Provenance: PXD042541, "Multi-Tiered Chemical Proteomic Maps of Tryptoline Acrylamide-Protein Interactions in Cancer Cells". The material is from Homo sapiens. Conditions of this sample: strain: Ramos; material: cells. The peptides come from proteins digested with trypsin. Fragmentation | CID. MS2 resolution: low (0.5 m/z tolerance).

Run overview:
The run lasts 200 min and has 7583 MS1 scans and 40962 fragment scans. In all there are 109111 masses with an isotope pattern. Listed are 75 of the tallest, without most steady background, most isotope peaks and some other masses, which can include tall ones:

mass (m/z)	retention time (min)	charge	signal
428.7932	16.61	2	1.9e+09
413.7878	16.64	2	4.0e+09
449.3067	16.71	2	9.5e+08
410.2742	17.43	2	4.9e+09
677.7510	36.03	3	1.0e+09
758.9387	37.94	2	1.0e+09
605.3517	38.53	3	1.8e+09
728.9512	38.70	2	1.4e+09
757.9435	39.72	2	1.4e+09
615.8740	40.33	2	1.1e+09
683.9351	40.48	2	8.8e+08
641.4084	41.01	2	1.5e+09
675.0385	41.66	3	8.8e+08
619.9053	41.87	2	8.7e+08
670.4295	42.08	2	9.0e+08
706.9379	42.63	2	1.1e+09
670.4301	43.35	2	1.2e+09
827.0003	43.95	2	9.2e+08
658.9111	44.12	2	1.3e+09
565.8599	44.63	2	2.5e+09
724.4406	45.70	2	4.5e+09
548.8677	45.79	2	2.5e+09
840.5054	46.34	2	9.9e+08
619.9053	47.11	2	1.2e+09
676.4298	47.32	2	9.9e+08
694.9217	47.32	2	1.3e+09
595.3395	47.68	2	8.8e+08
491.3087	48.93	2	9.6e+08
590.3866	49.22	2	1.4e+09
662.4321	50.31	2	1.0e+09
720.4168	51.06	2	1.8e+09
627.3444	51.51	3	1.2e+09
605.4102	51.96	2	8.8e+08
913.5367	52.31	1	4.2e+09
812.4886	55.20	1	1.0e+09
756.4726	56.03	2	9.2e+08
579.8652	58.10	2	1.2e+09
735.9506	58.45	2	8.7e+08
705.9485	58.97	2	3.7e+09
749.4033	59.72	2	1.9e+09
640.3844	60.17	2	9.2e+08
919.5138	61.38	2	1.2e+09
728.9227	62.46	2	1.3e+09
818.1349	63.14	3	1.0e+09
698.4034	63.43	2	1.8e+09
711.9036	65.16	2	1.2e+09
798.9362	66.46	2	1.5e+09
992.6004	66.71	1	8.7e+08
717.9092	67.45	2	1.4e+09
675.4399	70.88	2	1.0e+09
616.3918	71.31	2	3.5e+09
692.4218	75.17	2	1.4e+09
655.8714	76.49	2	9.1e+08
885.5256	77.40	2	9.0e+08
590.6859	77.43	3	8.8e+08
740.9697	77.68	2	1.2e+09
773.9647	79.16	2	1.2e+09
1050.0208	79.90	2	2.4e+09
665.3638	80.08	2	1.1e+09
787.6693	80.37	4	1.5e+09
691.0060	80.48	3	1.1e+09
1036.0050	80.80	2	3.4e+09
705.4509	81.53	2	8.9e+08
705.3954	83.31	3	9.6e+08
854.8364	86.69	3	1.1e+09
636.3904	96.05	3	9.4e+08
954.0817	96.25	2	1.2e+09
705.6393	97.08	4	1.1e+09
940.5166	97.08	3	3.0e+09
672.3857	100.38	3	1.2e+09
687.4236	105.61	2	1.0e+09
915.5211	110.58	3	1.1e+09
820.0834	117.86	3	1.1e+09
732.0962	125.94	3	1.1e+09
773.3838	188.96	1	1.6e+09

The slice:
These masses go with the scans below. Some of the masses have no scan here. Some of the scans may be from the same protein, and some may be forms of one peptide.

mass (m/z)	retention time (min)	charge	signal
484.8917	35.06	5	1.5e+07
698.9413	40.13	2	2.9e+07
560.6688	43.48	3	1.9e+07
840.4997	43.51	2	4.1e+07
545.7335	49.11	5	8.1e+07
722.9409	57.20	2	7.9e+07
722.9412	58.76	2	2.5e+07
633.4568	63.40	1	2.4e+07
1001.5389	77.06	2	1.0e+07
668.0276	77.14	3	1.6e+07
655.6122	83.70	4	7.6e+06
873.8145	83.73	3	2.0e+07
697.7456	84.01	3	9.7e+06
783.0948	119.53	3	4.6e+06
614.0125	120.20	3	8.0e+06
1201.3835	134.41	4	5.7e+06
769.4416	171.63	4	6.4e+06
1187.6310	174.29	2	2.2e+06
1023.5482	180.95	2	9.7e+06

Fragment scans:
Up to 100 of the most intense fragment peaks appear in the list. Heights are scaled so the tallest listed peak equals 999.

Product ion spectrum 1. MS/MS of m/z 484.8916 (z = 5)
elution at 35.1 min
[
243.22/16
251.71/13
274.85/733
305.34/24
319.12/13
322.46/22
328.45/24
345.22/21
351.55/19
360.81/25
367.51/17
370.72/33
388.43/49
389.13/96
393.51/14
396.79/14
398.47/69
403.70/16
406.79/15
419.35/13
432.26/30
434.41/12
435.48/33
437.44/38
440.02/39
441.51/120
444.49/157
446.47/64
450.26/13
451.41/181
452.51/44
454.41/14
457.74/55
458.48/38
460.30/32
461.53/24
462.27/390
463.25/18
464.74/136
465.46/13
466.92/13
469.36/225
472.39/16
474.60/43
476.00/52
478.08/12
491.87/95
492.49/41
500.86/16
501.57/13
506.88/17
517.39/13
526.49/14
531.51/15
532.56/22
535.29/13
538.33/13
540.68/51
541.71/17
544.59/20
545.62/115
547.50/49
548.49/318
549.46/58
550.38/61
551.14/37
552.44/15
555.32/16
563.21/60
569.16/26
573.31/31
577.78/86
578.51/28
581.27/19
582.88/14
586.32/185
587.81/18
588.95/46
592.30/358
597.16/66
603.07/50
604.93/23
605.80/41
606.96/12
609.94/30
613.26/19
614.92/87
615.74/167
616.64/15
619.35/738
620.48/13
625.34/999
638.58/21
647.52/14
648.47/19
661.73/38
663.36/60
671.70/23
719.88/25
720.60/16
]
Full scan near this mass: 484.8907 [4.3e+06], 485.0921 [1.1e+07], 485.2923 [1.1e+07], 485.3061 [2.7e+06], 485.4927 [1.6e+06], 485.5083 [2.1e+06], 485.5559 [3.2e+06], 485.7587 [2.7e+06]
Peak identities: {"y(1) +K[TMTpro]": 451.41, "y(2) +P": 548.49, "y(2)^2+": 274.85, "y(8)^2+": 614.92, "b(6)^2+": 491.87, "b(9)^3+ +PIE": 441.51, "b(13)^3+": 592.30, "b(14)^3+ +V": 625.34, "y(1) M+1": 452.51, "y(2) M+1": 549.46}
Interpretation: IELHGK[TMTpro]PIEVEHSVPK[TMTpro], 99%
Source protein: Insulin-like growth factor 2 mRNA-binding protein 3 (IGF2BP3, O00425)

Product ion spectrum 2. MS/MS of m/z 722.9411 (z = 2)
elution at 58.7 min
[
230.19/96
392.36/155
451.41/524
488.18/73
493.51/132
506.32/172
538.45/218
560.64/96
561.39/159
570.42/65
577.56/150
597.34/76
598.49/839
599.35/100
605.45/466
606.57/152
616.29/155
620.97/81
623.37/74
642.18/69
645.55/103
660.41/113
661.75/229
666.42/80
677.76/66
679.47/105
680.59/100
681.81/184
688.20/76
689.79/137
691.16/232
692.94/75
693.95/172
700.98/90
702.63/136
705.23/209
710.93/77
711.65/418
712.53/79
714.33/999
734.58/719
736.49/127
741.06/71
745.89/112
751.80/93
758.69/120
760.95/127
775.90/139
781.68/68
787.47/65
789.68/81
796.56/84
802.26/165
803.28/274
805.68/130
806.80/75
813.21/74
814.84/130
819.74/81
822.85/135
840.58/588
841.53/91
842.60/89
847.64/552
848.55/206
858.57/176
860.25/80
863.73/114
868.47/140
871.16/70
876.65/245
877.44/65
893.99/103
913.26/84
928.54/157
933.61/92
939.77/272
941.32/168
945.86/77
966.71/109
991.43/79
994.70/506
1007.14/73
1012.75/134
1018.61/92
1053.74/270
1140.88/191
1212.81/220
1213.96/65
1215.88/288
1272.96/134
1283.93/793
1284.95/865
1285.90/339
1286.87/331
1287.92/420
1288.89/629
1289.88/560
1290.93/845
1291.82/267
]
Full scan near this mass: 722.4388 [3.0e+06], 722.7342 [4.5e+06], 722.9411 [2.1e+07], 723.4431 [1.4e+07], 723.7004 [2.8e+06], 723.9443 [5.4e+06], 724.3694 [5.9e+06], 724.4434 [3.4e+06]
Peak identities: {"y(1) +K[TMTpro]": 451.41, "y(2) +F": 598.49, "y(3) +I": 711.65, "y(4) +E": 840.58, "y(5) +V": 939.77, "y(6) +N": 1053.74, "b(1) +[TMTpro]-S": 392.36, "b(2) +N": 506.32, "b(3) +V": 605.45, "b(4) +E": 734.58, "b(5) +I": 847.64, "b(6) +F": 994.70, "a(3)": 577.56, "a(6)": 966.71, "prec-H2O^2+": 714.33, "y(2) M+1": 599.35, "b(3) M+1": 606.57, "y(3) M+1": 712.53, "y(4) M+1": 841.53, "b(5) M+1": 848.55}
Interpretation: [TMTpro]-SNVEIFK[TMTpro], 99%
Source protein: Protein SDA1 homolog (SDAD1, Q9NVU7)

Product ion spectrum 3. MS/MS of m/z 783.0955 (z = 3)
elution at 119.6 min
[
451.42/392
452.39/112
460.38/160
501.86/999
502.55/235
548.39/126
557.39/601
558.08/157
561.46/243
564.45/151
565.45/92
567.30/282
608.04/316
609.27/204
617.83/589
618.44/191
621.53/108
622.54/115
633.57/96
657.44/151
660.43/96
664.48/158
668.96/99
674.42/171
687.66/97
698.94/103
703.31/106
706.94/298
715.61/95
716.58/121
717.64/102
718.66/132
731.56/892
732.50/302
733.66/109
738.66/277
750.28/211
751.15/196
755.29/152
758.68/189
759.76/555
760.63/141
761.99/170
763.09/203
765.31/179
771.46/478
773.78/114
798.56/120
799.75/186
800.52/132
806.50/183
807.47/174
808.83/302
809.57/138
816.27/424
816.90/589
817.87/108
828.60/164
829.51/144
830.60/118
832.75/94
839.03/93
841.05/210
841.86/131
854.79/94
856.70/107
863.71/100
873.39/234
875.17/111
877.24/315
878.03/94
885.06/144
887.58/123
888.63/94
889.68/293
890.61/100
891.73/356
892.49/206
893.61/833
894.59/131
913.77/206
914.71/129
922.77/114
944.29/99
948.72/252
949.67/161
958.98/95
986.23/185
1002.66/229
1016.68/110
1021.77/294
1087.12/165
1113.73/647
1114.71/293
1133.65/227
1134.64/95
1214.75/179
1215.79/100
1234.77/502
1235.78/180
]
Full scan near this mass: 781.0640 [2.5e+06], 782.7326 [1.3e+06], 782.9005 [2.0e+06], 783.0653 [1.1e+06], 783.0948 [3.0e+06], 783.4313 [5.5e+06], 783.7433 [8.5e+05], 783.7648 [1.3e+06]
Peak identities: {"y(4)": 460.38, "y(5) +T": 561.46, "y(7) +GL": 731.56, "y(8) +V": 830.60, "y(9) +G": 887.58, "y(10) +E": 1016.68, "y(11) +P": 1113.73, "y(11)^2+": 557.39, "y(12) +T": 1214.75, "y(12)^2+": 608.04, "b(3) +[TMTpro]-QNI": 660.43, "b(6) +DNL": 1002.66, "b(7) +M": 1133.65, "b(8) +T": 1234.77, "b(11)^2+ +PEG": 759.76, "b(12)^2+ +V": 808.83, "y(7) M+1": 732.50, "y(11) M+1": 1114.71, "b(7) M+1": 1134.64, "y(12) M+1": 1215.79, "b(8) M+1": 1235.78}
Interpretation: [TMTpro]-QNIDNLMTPEGVGLTTALR, 99%
Source protein: Protein virilizer homolog (VIRMA, Q69YN4)

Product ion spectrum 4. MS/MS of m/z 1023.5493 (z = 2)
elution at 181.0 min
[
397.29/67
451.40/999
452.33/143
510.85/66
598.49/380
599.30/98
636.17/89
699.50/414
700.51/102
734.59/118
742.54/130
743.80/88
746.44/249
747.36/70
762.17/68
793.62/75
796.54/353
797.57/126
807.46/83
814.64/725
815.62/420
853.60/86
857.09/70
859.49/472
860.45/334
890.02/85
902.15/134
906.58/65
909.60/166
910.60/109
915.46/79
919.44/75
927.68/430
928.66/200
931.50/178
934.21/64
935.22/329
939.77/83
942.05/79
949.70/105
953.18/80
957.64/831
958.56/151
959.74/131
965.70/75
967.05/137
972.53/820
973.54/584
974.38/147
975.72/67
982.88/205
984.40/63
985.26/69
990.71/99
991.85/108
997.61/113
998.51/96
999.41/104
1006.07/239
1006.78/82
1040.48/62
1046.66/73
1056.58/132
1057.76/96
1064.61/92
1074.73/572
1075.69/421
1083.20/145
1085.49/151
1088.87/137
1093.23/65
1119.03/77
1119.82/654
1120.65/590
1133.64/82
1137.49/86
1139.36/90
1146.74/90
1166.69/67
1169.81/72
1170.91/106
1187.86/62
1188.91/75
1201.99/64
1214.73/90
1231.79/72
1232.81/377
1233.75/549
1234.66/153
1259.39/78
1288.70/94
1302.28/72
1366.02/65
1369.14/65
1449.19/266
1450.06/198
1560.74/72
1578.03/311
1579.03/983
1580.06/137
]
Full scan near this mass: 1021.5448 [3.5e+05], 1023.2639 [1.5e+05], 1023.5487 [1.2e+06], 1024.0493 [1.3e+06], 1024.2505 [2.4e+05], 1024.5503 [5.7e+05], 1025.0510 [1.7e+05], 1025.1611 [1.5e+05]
Peak identities: {"y(1) +K[TMTpro]": 451.40, "y(2) +F": 598.49, "y(3) +T": 699.50, "y(4) +D": 814.64, "y(5) +L": 927.68, "y(6) +F": 1074.73, "y(7) +L": 1187.86, "y(14)^2+": 967.05, "b(7)": 746.44, "b(8) +L": 859.49, "b(9) +L": 972.53, "b(11) +FL": 1232.81, "y(4)-H2O": 796.54, "y(7)-H2O": 1169.81, "b(4)-H2O": 397.29, "b(11)-H2O": 1214.73, "y(1) M+1": 452.33, "y(3) M+1": 700.51, "b(7) M+1": 747.36, "y(4) M+1": 815.62, "b(8) M+1": 860.45, "y(5) M+1": 928.66, "b(9) M+1": 973.54, "y(6) M+1": 1075.69}
Interpretation: [Acetyl]-AVDSAMELLFLDTFK[TMTpro], 99%
Source protein: Protein virilizer homolog (VIRMA, Q69YN4)

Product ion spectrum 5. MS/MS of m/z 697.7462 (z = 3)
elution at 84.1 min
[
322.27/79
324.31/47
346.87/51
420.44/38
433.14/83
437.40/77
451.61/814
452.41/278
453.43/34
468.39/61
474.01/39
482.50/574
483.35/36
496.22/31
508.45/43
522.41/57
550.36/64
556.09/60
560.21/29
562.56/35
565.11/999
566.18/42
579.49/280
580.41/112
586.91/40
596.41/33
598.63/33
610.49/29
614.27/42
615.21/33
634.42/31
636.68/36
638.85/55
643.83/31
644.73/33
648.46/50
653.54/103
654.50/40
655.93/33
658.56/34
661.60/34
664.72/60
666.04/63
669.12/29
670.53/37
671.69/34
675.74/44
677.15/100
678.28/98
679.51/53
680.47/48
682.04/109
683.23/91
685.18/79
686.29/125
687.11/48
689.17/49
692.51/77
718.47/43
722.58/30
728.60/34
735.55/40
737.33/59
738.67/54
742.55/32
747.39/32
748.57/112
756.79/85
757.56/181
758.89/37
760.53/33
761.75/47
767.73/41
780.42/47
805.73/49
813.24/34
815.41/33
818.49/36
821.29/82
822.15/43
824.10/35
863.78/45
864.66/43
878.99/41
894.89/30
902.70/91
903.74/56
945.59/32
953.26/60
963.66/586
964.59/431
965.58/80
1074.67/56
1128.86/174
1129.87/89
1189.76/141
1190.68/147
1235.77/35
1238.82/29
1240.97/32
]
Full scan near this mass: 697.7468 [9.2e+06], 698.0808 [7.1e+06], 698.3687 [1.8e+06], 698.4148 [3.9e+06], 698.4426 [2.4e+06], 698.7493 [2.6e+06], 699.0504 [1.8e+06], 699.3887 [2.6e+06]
Peak identities: {"y(1) +K[TMTpro]": 451.61, "y(2) +Q": 579.49, "y(4) +IL": 805.73, "y(5) +P": 902.70, "y(7) +PE": 1128.86, "y(7)^2+": 565.11, "y(11)^2+": 748.57, "b(2) +[TMTpro]-QY": 596.41, "b(3) +G": 653.54, "b(6) +PNV": 963.66, "b(6)^2+": 482.50, "b(8) +PE": 1189.76, "b(12)^2+ or y(12)-H2O^2+": 821.29, "y(1) M+1": 452.41, "y(2) M+1": 580.41, "b(3) M+1": 654.50, "y(5) M+1": 903.74, "b(6) M+1": 964.59, "y(7) M+1": 1129.87}
Interpretation: [TMTpro]-QYGPNVPEPILQK[TMTpro], 99%
Source protein: von Willebrand factor A domain-containing protein 8 (VWA8, A3KMH1)

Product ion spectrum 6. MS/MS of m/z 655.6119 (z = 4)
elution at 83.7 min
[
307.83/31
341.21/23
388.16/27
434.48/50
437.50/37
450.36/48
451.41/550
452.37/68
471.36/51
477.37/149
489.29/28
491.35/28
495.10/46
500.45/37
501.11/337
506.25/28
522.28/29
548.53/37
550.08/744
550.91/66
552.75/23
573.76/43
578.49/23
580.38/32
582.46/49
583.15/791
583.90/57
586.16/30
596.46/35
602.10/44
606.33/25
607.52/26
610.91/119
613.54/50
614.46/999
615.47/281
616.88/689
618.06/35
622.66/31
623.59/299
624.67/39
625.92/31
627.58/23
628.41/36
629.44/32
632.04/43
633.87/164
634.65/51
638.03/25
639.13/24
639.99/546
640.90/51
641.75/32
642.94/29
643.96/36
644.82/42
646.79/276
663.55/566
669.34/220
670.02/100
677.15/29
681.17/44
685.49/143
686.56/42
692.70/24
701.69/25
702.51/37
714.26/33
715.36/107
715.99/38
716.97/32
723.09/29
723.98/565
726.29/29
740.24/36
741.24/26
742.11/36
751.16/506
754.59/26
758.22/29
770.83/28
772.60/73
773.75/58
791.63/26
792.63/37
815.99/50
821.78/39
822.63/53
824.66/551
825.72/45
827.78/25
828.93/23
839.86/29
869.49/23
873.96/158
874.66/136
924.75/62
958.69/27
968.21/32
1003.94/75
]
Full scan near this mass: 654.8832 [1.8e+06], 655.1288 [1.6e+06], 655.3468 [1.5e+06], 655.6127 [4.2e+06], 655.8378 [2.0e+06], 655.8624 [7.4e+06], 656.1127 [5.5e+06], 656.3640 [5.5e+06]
Peak identities: {"y(1) +K[TMTpro]": 451.41, "y(2) +Y": 614.46, "y(3) +A": 685.49, "y(4) +S": 772.60, "b(2) +[TMTpro]-GE": 491.35, "b(7)^2+": 715.36, "b(8)^2+ +A": 751.16, "b(9)^2+ +F": 824.66, "b(10)^2+ +V": 873.96, "y(1) M+1": 452.37, "y(2) M+1": 615.47, "y(3) M+1": 686.56}
Interpretation: [TMTpro]-GEFDDK[TMTpro]EAFVTSAYK[TMTpro], 99%
Source protein: Nuclear speckle splicing regulatory protein 1 (NSRP1, Q9H0G5)

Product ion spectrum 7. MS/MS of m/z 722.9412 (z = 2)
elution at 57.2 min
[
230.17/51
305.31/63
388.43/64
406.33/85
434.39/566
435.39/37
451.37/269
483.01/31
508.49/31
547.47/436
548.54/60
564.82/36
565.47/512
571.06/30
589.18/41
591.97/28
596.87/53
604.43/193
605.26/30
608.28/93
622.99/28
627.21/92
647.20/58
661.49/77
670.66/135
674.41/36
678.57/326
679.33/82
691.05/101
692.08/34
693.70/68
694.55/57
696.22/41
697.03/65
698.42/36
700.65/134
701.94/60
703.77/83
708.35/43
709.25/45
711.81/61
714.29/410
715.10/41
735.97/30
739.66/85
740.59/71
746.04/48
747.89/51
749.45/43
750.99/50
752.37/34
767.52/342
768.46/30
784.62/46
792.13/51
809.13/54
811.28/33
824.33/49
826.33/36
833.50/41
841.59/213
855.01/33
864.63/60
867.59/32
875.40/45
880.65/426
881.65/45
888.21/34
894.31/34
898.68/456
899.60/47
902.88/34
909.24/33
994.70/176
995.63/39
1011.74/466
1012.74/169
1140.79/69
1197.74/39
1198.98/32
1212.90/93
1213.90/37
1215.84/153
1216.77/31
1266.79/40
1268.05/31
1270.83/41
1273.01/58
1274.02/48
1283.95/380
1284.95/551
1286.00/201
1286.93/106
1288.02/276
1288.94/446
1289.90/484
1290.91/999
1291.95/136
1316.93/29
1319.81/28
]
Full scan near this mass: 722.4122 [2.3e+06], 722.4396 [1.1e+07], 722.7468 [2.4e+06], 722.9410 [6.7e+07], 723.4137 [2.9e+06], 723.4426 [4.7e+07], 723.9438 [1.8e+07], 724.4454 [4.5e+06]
Peak identities: {"y(1) +K[TMTpro]": 451.37, "y(2) +N": 565.47, "y(3) +L": 678.57, "y(4) +Y": 841.59, "y(5) +G": 898.68, "y(6) +L": 1011.74, "b(1) +[TMTpro]-E": 434.39, "b(2) +L": 547.47, "b(3) +G": 604.43, "b(4) +Y": 767.52, "b(5) +L": 880.65, "b(6) +N": 994.70, "y(3)-NH3": 661.49, "b(4)-H2O": 749.45, "a(1)": 406.33, "prec-H2O^2+": 714.29, "b(1) M+1": 435.39, "b(3) M+1": 605.26, "b(4) M+1": 768.46, "y(5) M+1": 899.60, "b(6) M+1": 995.63, "y(6) M+1": 1012.74}
Interpretation: [TMTpro]-ELGYLNK[TMTpro], 99%
Source protein: TRAF-interacting protein with FHA domain-containing protein A (TIFA, Q96CG3)

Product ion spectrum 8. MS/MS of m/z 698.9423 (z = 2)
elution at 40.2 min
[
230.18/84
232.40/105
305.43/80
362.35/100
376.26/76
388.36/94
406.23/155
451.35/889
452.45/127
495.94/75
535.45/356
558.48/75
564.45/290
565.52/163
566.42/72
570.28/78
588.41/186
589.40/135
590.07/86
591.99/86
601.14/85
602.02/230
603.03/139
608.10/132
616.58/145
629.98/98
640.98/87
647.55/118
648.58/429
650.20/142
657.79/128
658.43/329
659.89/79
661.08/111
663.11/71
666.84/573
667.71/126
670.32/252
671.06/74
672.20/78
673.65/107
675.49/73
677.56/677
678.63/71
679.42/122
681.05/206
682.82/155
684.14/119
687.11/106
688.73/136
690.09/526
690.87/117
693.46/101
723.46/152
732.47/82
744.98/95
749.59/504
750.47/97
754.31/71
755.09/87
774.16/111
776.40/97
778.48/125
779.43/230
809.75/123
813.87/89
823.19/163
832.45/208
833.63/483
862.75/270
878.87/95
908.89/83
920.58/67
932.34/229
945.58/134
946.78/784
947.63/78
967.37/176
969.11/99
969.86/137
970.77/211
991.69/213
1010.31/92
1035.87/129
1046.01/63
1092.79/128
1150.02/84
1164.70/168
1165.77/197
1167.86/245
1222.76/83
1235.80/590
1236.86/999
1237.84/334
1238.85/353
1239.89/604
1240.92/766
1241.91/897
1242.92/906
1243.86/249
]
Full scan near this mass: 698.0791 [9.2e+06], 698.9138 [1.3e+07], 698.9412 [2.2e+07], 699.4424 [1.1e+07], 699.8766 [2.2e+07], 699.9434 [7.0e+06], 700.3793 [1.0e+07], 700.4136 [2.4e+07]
Peak identities: {"y(1) +K[TMTpro]": 451.35, "y(2) +I": 564.45, "y(4) +GQ": 749.59, "y(5) +I": 862.75, "y(6) +E": 991.69, "b(1) +[TMTpro]-T": 406.23, "b(2) +E": 535.45, "b(3) +I": 648.58, "b(5) +GQ": 833.63, "b(6) +I": 946.78, "y(3)-NH3": 675.49, "prec-H2O^2+": 690.09, "y(1) M+1": 452.45, "y(4) M+1": 750.47, "b(6) M+1": 947.63}
Interpretation: [TMTpro]-TEIGQIK[TMTpro], 90%
Source protein: Tripartite motif-containing protein 59 (TRIM59, Q8IWR1) (or a close relative)

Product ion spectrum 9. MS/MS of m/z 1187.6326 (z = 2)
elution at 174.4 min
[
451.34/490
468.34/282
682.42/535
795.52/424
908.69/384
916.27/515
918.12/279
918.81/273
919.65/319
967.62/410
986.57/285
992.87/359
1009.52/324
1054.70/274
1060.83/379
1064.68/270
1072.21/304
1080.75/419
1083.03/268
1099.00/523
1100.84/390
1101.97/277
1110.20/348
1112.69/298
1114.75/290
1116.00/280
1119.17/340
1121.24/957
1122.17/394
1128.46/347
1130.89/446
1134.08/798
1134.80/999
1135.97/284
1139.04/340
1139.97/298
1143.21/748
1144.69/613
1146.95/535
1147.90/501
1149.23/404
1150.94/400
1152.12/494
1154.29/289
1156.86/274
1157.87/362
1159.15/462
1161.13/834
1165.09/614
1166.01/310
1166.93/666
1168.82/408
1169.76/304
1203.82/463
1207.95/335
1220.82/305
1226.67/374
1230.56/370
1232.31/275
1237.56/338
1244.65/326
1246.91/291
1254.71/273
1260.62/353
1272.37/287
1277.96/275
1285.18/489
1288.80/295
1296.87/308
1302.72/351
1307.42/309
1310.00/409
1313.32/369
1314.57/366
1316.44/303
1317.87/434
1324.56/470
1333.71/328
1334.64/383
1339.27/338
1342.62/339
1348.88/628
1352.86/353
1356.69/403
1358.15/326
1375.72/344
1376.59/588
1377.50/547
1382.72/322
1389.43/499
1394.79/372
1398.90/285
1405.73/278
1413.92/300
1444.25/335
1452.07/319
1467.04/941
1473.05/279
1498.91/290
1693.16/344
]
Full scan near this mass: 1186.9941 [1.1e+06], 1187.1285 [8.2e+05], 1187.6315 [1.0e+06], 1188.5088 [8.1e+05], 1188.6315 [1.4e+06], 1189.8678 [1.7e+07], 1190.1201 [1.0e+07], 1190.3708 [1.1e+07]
Peak identities: {"y(8)": 967.62, "y(9) +L": 1080.75, "y(12) +EEQ": 1467.04, "y(14) +LI": 1693.16, "b(1) +[TMTpro]-Y": 468.34, "b(3) +VD": 682.42, "b(4) +L": 795.52, "b(5) +I": 908.69, "b(7) +EE": 1166.93, "b(8)-NH3": 1277.96}
Interpretation: [TMTpro]-YVDLIEEQLNEALTTYR, 90%
Source protein: Rapamycin-insensitive companion of mTOR (RICTOR, Q6R327)

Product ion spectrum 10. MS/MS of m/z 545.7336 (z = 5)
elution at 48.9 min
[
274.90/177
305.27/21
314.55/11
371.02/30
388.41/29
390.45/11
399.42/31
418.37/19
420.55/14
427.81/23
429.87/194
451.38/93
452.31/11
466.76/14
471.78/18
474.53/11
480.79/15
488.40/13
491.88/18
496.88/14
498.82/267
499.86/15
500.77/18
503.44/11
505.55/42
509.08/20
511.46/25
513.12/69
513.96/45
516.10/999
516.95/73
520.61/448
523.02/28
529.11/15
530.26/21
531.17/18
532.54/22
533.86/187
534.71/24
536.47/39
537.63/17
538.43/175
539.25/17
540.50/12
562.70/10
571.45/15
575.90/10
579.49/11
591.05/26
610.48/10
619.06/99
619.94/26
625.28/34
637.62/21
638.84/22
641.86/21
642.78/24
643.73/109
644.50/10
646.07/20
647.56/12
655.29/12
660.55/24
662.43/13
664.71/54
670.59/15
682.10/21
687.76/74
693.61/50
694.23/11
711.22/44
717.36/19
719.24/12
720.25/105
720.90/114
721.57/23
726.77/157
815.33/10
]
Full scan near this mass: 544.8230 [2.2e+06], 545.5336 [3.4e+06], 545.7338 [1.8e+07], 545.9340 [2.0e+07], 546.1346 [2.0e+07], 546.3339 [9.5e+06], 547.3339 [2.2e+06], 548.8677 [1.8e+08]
Peak identities: {"y(1) +K[TMTpro]": 451.38, "y(2)^2+ +P": 274.90, "y(10)^2+": 720.25, "b(3) +[TMTpro]-IEL": 660.55, "y(12)^3+ or b(6)^2+": 643.73, "b(14)^3+ or y(14)^3+": 726.77, "y(1) M+1": 452.31}
Interpretation: [TMTpro]-IELHGK[TMTpro]PIEVEHSVPK[TMTpro], 60%; something else, 40%
Source protein: Insulin-like growth factor 2 mRNA-binding protein 3 (IGF2BP3, O00425), if the peptide is right

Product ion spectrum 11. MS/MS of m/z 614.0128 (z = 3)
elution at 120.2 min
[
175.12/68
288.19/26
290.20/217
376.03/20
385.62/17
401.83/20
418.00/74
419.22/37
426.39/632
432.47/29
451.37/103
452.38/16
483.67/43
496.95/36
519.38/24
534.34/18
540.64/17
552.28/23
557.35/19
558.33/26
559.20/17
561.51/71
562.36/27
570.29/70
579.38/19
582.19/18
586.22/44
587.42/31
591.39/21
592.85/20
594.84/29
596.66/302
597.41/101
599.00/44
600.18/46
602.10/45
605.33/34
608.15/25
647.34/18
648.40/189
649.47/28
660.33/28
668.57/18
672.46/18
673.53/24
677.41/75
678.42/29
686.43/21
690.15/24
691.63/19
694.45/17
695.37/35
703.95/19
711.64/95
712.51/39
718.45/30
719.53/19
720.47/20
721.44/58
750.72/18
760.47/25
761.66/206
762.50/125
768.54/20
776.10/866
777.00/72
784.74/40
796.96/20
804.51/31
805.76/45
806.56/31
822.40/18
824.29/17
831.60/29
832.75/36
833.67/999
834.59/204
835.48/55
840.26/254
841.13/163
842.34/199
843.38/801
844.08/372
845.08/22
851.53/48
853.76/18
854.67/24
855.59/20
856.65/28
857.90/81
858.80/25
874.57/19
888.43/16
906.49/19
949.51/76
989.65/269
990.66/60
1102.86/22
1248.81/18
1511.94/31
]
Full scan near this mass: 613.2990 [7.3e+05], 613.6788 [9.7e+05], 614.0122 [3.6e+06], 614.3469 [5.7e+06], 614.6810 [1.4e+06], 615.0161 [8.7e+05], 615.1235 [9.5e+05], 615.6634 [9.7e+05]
Peak identities: {"y(1) +R": 175.12, "y(2) +D": 290.20, "y(4)^2+ +RE": 288.19, "y(6) +LY": 851.53, "y(6)^2+": 426.39, "y(9)^2+ +LLD": 596.66, "b(2) +[TMTpro]-LT": 519.38, "b(3) +E": 648.40, "b(4) +L": 761.66, "b(5) +L": 874.57, "b(6) +D": 989.65, "b(7) +L": 1102.86, "b(9)^2+ +YR": 711.64, "b(10)^2+ +E": 776.10, "b(11)^2+ +D": 833.67, "y(4)-NH3": 558.33, "y(5)-H2O": 720.47, "y(5)-NH3": 721.44, "y(7)-NH3": 949.51, "b(5)-H2O": 856.65, "b(3) M+1": 649.47, "b(4) M+1": 762.50, "b(6) M+1": 990.66}
Interpretation: [TMTpro]-LTELLDLYREDR, 99%
Source protein: Protein virilizer homolog (VIRMA, Q69YN4)

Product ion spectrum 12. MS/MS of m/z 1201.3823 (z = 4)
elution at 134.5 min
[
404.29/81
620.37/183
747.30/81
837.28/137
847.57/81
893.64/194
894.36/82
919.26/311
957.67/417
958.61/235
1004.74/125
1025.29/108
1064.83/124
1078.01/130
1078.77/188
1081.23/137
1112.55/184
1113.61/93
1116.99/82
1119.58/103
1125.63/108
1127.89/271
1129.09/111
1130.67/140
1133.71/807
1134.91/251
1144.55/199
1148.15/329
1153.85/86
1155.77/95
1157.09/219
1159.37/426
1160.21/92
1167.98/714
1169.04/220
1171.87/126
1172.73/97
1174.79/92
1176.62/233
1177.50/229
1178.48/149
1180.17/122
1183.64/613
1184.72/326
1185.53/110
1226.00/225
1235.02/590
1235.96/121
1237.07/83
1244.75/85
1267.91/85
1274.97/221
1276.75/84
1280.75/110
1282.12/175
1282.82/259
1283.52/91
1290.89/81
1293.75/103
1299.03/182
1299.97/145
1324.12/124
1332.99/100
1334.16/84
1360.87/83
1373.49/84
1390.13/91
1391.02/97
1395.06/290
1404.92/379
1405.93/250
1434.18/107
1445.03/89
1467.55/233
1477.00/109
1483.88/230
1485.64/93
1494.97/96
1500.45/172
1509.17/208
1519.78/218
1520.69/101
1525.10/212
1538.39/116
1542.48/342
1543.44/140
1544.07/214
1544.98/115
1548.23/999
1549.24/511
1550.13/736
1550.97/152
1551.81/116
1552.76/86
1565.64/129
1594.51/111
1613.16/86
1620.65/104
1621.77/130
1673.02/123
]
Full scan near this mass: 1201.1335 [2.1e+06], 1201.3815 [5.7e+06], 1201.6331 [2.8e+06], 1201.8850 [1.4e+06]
Peak identities: {"y(6)": 747.30, "y(8) +PL": 957.67, "y(10) +PE": 1183.64, "y(12) +GK[TMTpro]": 1673.02, "y(12)^2+": 837.28, "y(17)^2+": 1167.98, "y(19)^2+ +VD": 1274.97, "y(23)^2+": 1483.88, "y(24)^3+ +K[TMTpro]": 1133.71, "b(1) +[TMTpro]-V": 404.29, "b(3) +TD": 620.37, "b(5) +LN": 847.57, "b(8) +SLE": 1176.62, "b(10) +LD": 1404.92, "b(11)^2+ +K[TMTpro]": 919.26, "b(14)^2+ +GN[Deamidated]F": 1078.77, "b(17)^2+ +VVD": 1235.02, "b(20)^2+ +QMC[Carbamidomethyl]": 1445.03, "b(23)^2+ +EIG": 1594.51, "y(8) M+1": 958.61, "y(10) M+1": 1184.72, "b(10) M+1": 1405.93}
Interpretation: [TMTpro]-VTDLNSLELDK[TMTpro]GN[Deamidated]FVVDQMC[Carbamidomethyl]EIGK[TMTpro]PEPLNEEEAR, 45%; [TMTpro]-VTDLNSLELDK[TMTpro]GNFVVDQ[Deamidated]MC[Carbamidomethyl]EIGK[TMTpro]PEPLNEEEAR, 30%; [TMTpro]-VTDLNSLELDK[TMTpro]GNFVVDQMC[Carbamidomethyl]EIGK[TMTpro]PEPLNEEEAR as its M+1 isotope, 15%; something else, 10%
Source protein: Ubiquitin carboxyl-terminal hydrolase 1 (USP1, O94782)

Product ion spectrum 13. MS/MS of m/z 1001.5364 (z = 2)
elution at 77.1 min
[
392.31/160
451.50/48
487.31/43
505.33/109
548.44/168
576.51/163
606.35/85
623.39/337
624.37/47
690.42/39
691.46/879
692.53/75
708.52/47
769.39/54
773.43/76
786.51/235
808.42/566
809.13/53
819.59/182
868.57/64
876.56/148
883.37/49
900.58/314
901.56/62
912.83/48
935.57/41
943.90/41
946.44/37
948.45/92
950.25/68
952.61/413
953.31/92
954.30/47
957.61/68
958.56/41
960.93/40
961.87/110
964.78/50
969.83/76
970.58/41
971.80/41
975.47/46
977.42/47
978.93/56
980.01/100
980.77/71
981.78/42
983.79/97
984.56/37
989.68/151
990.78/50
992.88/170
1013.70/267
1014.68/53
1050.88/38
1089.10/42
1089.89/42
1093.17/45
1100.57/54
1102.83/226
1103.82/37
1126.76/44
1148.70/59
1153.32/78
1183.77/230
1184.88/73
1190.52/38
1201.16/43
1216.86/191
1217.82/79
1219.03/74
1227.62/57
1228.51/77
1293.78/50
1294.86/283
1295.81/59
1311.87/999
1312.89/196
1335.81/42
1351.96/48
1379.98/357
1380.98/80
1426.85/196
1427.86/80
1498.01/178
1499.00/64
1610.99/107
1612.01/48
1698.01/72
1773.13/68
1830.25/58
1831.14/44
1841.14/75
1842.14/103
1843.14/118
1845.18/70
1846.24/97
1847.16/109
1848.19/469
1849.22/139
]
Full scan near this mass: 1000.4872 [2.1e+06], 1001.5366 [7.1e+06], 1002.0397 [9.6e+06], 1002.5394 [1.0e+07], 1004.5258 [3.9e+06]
Peak identities: {"y(5)": 623.39, "y(6) +Y": 786.51, "y(7) +N": 900.58, "y(8) +I": 1013.70, "y(9) +I": 1126.76, "y(10) +G": 1183.77, "y(11) +Q": 1311.87, "y(12) +D": 1426.85, "y(13) +A": 1498.01, "y(14) +L": 1610.99, "b(1) +[TMTpro]-S": 392.31, "b(2) +L": 505.33, "b(3) +A": 576.51, "b(4) +D": 691.46, "b(5) +Q": 819.59, "b(6) +G": 876.56, "b(7) +I": 989.68, "b(8) +I": 1102.83, "b(9) +N": 1216.86, "b(10) +Y": 1379.98, "y(5)-NH3": 606.35, "y(11)-H2O": 1293.78, "y(11)-NH3": 1294.86, "b(7)-H2O": 971.80, "a(3)": 548.44, "prec-H2O^2+": 992.88, "y(5) M+1": 624.37, "b(4) M+1": 692.53, "y(7) M+1": 901.56, "b(7) M+1": 990.78, "y(8) M+1": 1014.68, "b(8) M+1": 1103.82, "y(10) M+1": 1184.88, "b(9) M+1": 1217.82, "y(11)-NH3 M+1": 1295.81, "y(11) M+1": 1312.89, "b(10) M+1": 1380.98, "y(12) M+1": 1427.86, "y(13) M+1": 1499.00}
Interpretation: [TMTpro]-SLADQGIINYPYSTR, 99%
Source protein: von Willebrand factor A domain-containing protein 8 (VWA8, A3KMH1)

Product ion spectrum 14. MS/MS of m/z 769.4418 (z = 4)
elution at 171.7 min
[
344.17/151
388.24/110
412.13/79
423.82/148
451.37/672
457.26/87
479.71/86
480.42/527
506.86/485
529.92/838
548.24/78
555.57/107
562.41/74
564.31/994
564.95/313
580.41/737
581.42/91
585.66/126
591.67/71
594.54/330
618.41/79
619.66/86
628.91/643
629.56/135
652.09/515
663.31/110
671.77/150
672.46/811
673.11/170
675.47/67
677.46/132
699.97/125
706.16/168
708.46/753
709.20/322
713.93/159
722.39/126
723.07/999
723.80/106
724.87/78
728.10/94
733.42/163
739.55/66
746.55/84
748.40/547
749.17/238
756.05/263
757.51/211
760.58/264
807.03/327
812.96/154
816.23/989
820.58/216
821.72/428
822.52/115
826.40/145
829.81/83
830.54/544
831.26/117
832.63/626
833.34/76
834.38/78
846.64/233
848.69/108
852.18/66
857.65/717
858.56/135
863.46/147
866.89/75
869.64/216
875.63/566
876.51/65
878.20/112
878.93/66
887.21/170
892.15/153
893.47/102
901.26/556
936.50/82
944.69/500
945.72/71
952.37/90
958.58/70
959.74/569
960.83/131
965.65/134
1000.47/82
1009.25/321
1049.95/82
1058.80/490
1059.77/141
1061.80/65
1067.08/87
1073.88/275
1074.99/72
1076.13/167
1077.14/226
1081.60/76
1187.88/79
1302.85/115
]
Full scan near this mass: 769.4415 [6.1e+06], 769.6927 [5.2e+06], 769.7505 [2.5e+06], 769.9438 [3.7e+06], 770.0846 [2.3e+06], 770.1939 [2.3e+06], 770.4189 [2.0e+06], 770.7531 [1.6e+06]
Peak identities: {"y(1) +K[TMTpro]": 451.37, "y(2) +E": 580.41, "y(3)^2+ +K[TMTpro]": 506.86, "y(5)^2+ +ED": 628.91, "y(6)^2+ +S": 672.46, "y(7)^2+ +T": 723.07, "y(9)^2+ +QS": 830.54, "y(10)^2+ +L": 887.21, "y(11)^2+ +D": 944.69, "y(12)^2+ +E": 1009.25, "b(3) +[TMTpro]-TVL": 618.41, "b(4) +D": 733.42, "b(5) +L": 846.64, "b(6) +I": 959.74, "b(8) +VE": 1187.88, "b(9) +D": 1302.85, "b(9)^2+": 652.09, "b(10)^2+ +L": 708.46, "b(12)^2+ +QS": 816.23, "b(13)^2+ +T": 866.89, "y(2)-H2O": 562.41, "b(12)-H2O^2+": 807.03, "b(14)-H2O^2+": 901.26, "y(17)^3+ or b(13)-H2O^2+": 857.65, "y(13)^2+ or b(7)": 1058.80, "y(2) M+1": 581.42, "b(6) M+1": 960.83}
Interpretation: [TMTpro]-TVLDLIVEDLQSTSEDK[TMTpro]EK[TMTpro], 99%
Source protein: Protein virilizer homolog (VIRMA, Q69YN4)

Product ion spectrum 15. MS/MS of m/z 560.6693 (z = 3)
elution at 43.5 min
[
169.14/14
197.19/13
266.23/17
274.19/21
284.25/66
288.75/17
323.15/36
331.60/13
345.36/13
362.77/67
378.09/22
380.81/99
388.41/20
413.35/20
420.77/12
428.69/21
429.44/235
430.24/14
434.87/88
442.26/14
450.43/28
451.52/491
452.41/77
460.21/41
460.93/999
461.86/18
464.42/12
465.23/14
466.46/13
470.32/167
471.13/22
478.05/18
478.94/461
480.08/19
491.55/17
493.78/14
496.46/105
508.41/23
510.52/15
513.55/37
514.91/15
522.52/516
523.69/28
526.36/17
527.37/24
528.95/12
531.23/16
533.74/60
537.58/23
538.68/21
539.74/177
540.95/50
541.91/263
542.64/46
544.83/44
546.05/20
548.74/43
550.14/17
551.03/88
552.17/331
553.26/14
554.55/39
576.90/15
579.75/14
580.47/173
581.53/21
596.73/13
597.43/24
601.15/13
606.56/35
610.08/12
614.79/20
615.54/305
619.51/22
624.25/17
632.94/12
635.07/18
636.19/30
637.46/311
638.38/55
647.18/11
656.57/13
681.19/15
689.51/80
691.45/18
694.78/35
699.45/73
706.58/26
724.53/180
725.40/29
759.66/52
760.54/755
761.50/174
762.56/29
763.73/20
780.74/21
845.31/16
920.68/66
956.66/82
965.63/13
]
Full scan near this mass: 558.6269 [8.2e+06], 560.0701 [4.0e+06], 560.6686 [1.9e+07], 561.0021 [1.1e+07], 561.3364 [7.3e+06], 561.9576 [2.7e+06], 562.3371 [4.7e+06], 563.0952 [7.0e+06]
Peak identities: {"y(1) +K[TMTpro]": 451.52, "y(2) +E": 580.47, "y(3) +G": 637.46, "y(4) +S": 724.53, "y(4)^2+": 362.77, "y(6) +PV": 920.68, "y(6)^2+": 460.93, "y(7)^2+ +A": 496.46, "b(4)": 689.51, "b(5) +A": 760.54, "b(5)^2+": 380.81, "b(6)^2+ +P": 429.44, "b(7) +V": 956.66, "b(7)^2+": 478.94, "b(8)^2+ +S": 522.52, "b(9)^2+ +G": 551.03, "b(10)^2+ +E": 615.54, "y(3)-H2O": 619.51, "y(4)-H2O": 706.58, "b(9)-H2O^2+": 541.91, "y(1) M+1": 452.41, "y(2) M+1": 581.53, "y(3) M+1": 638.38, "y(4) M+1": 725.40, "b(5) M+1": 761.50}
Interpretation: [TMTpro]-SSPLAPVSGEK[TMTpro], 99%
Source protein: Lipase maturation factor 2 (LMF2, Q9BU23)

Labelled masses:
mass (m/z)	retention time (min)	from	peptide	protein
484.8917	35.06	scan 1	IELHGK[TMTpro]PIEVEHSVPK[TMTpro]	IGF2BP3
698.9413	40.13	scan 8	[TMTpro]-TEIGQIK[TMTpro]	TRIM59 (or a close relative)
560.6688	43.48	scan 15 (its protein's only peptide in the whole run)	[TMTpro]-SSPLAPVSGEK[TMTpro]	LMF2 (rests on one peptide)
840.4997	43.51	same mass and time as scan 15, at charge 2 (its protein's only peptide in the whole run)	[TMTpro]-SSPLAPVSGEK[TMTpro]	LMF2 (rests on one peptide)
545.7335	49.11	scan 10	[TMTpro]-IELHGK[TMTpro]PIEVEHSVPK[TMTpro] (uncertain)	IGF2BP3, if the peptide is right
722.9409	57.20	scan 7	[TMTpro]-ELGYLNK[TMTpro]	TIFA
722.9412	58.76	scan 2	[TMTpro]-SNVEIFK[TMTpro]	SDAD1
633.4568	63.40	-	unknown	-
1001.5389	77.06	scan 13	[TMTpro]-SLADQGIINYPYSTR	VWA8
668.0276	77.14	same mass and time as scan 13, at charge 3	[TMTpro]-SLADQGIINYPYSTR	VWA8
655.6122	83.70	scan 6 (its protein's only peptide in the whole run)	[TMTpro]-GEFDDK[TMTpro]EAFVTSAYK[TMTpro]	NSRP1 (rests on one peptide)
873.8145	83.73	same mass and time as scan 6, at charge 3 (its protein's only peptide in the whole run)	[TMTpro]-GEFDDK[TMTpro]EAFVTSAYK[TMTpro]	NSRP1 (rests on one peptide)
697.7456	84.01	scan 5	[TMTpro]-QYGPNVPEPILQK[TMTpro]	VWA8
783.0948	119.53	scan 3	[TMTpro]-QNIDNLMTPEGVGLTTALR	VIRMA
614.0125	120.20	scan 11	[TMTpro]-LTELLDLYREDR	VIRMA
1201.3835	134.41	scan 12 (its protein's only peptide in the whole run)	[TMTpro]-VTDLNSLELDK[TMTpro]GN[Deamidated]FVVDQMC[Carbamidomethyl]EIGK[TMTpro]PEPLNEEEAR (modification uncertain)	USP1 (rests on one peptide)
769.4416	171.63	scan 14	[TMTpro]-TVLDLIVEDLQSTSEDK[TMTpro]EK[TMTpro]	VIRMA
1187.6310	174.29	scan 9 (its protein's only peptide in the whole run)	[TMTpro]-YVDLIEEQLNEALTTYR	RICTOR (rests on one peptide)
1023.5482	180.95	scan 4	[Acetyl]-AVDSAMELLFLDTFK[TMTpro]	VIRMA

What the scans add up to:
- Scans 3, 4, 11 and 14: 4 peptides of Protein virilizer homolog (VIRMA, Q69YN4). These scans cover residues 2-16, 385-396, 917-935 and 1198-1216 of its 1812 residues.
- Scans 5 and 13: 2 peptides of von Willebrand factor A domain-containing protein 8 (VWA8, A3KMH1). These scans cover residues 942-954 and 964-978 of its 1905 residues.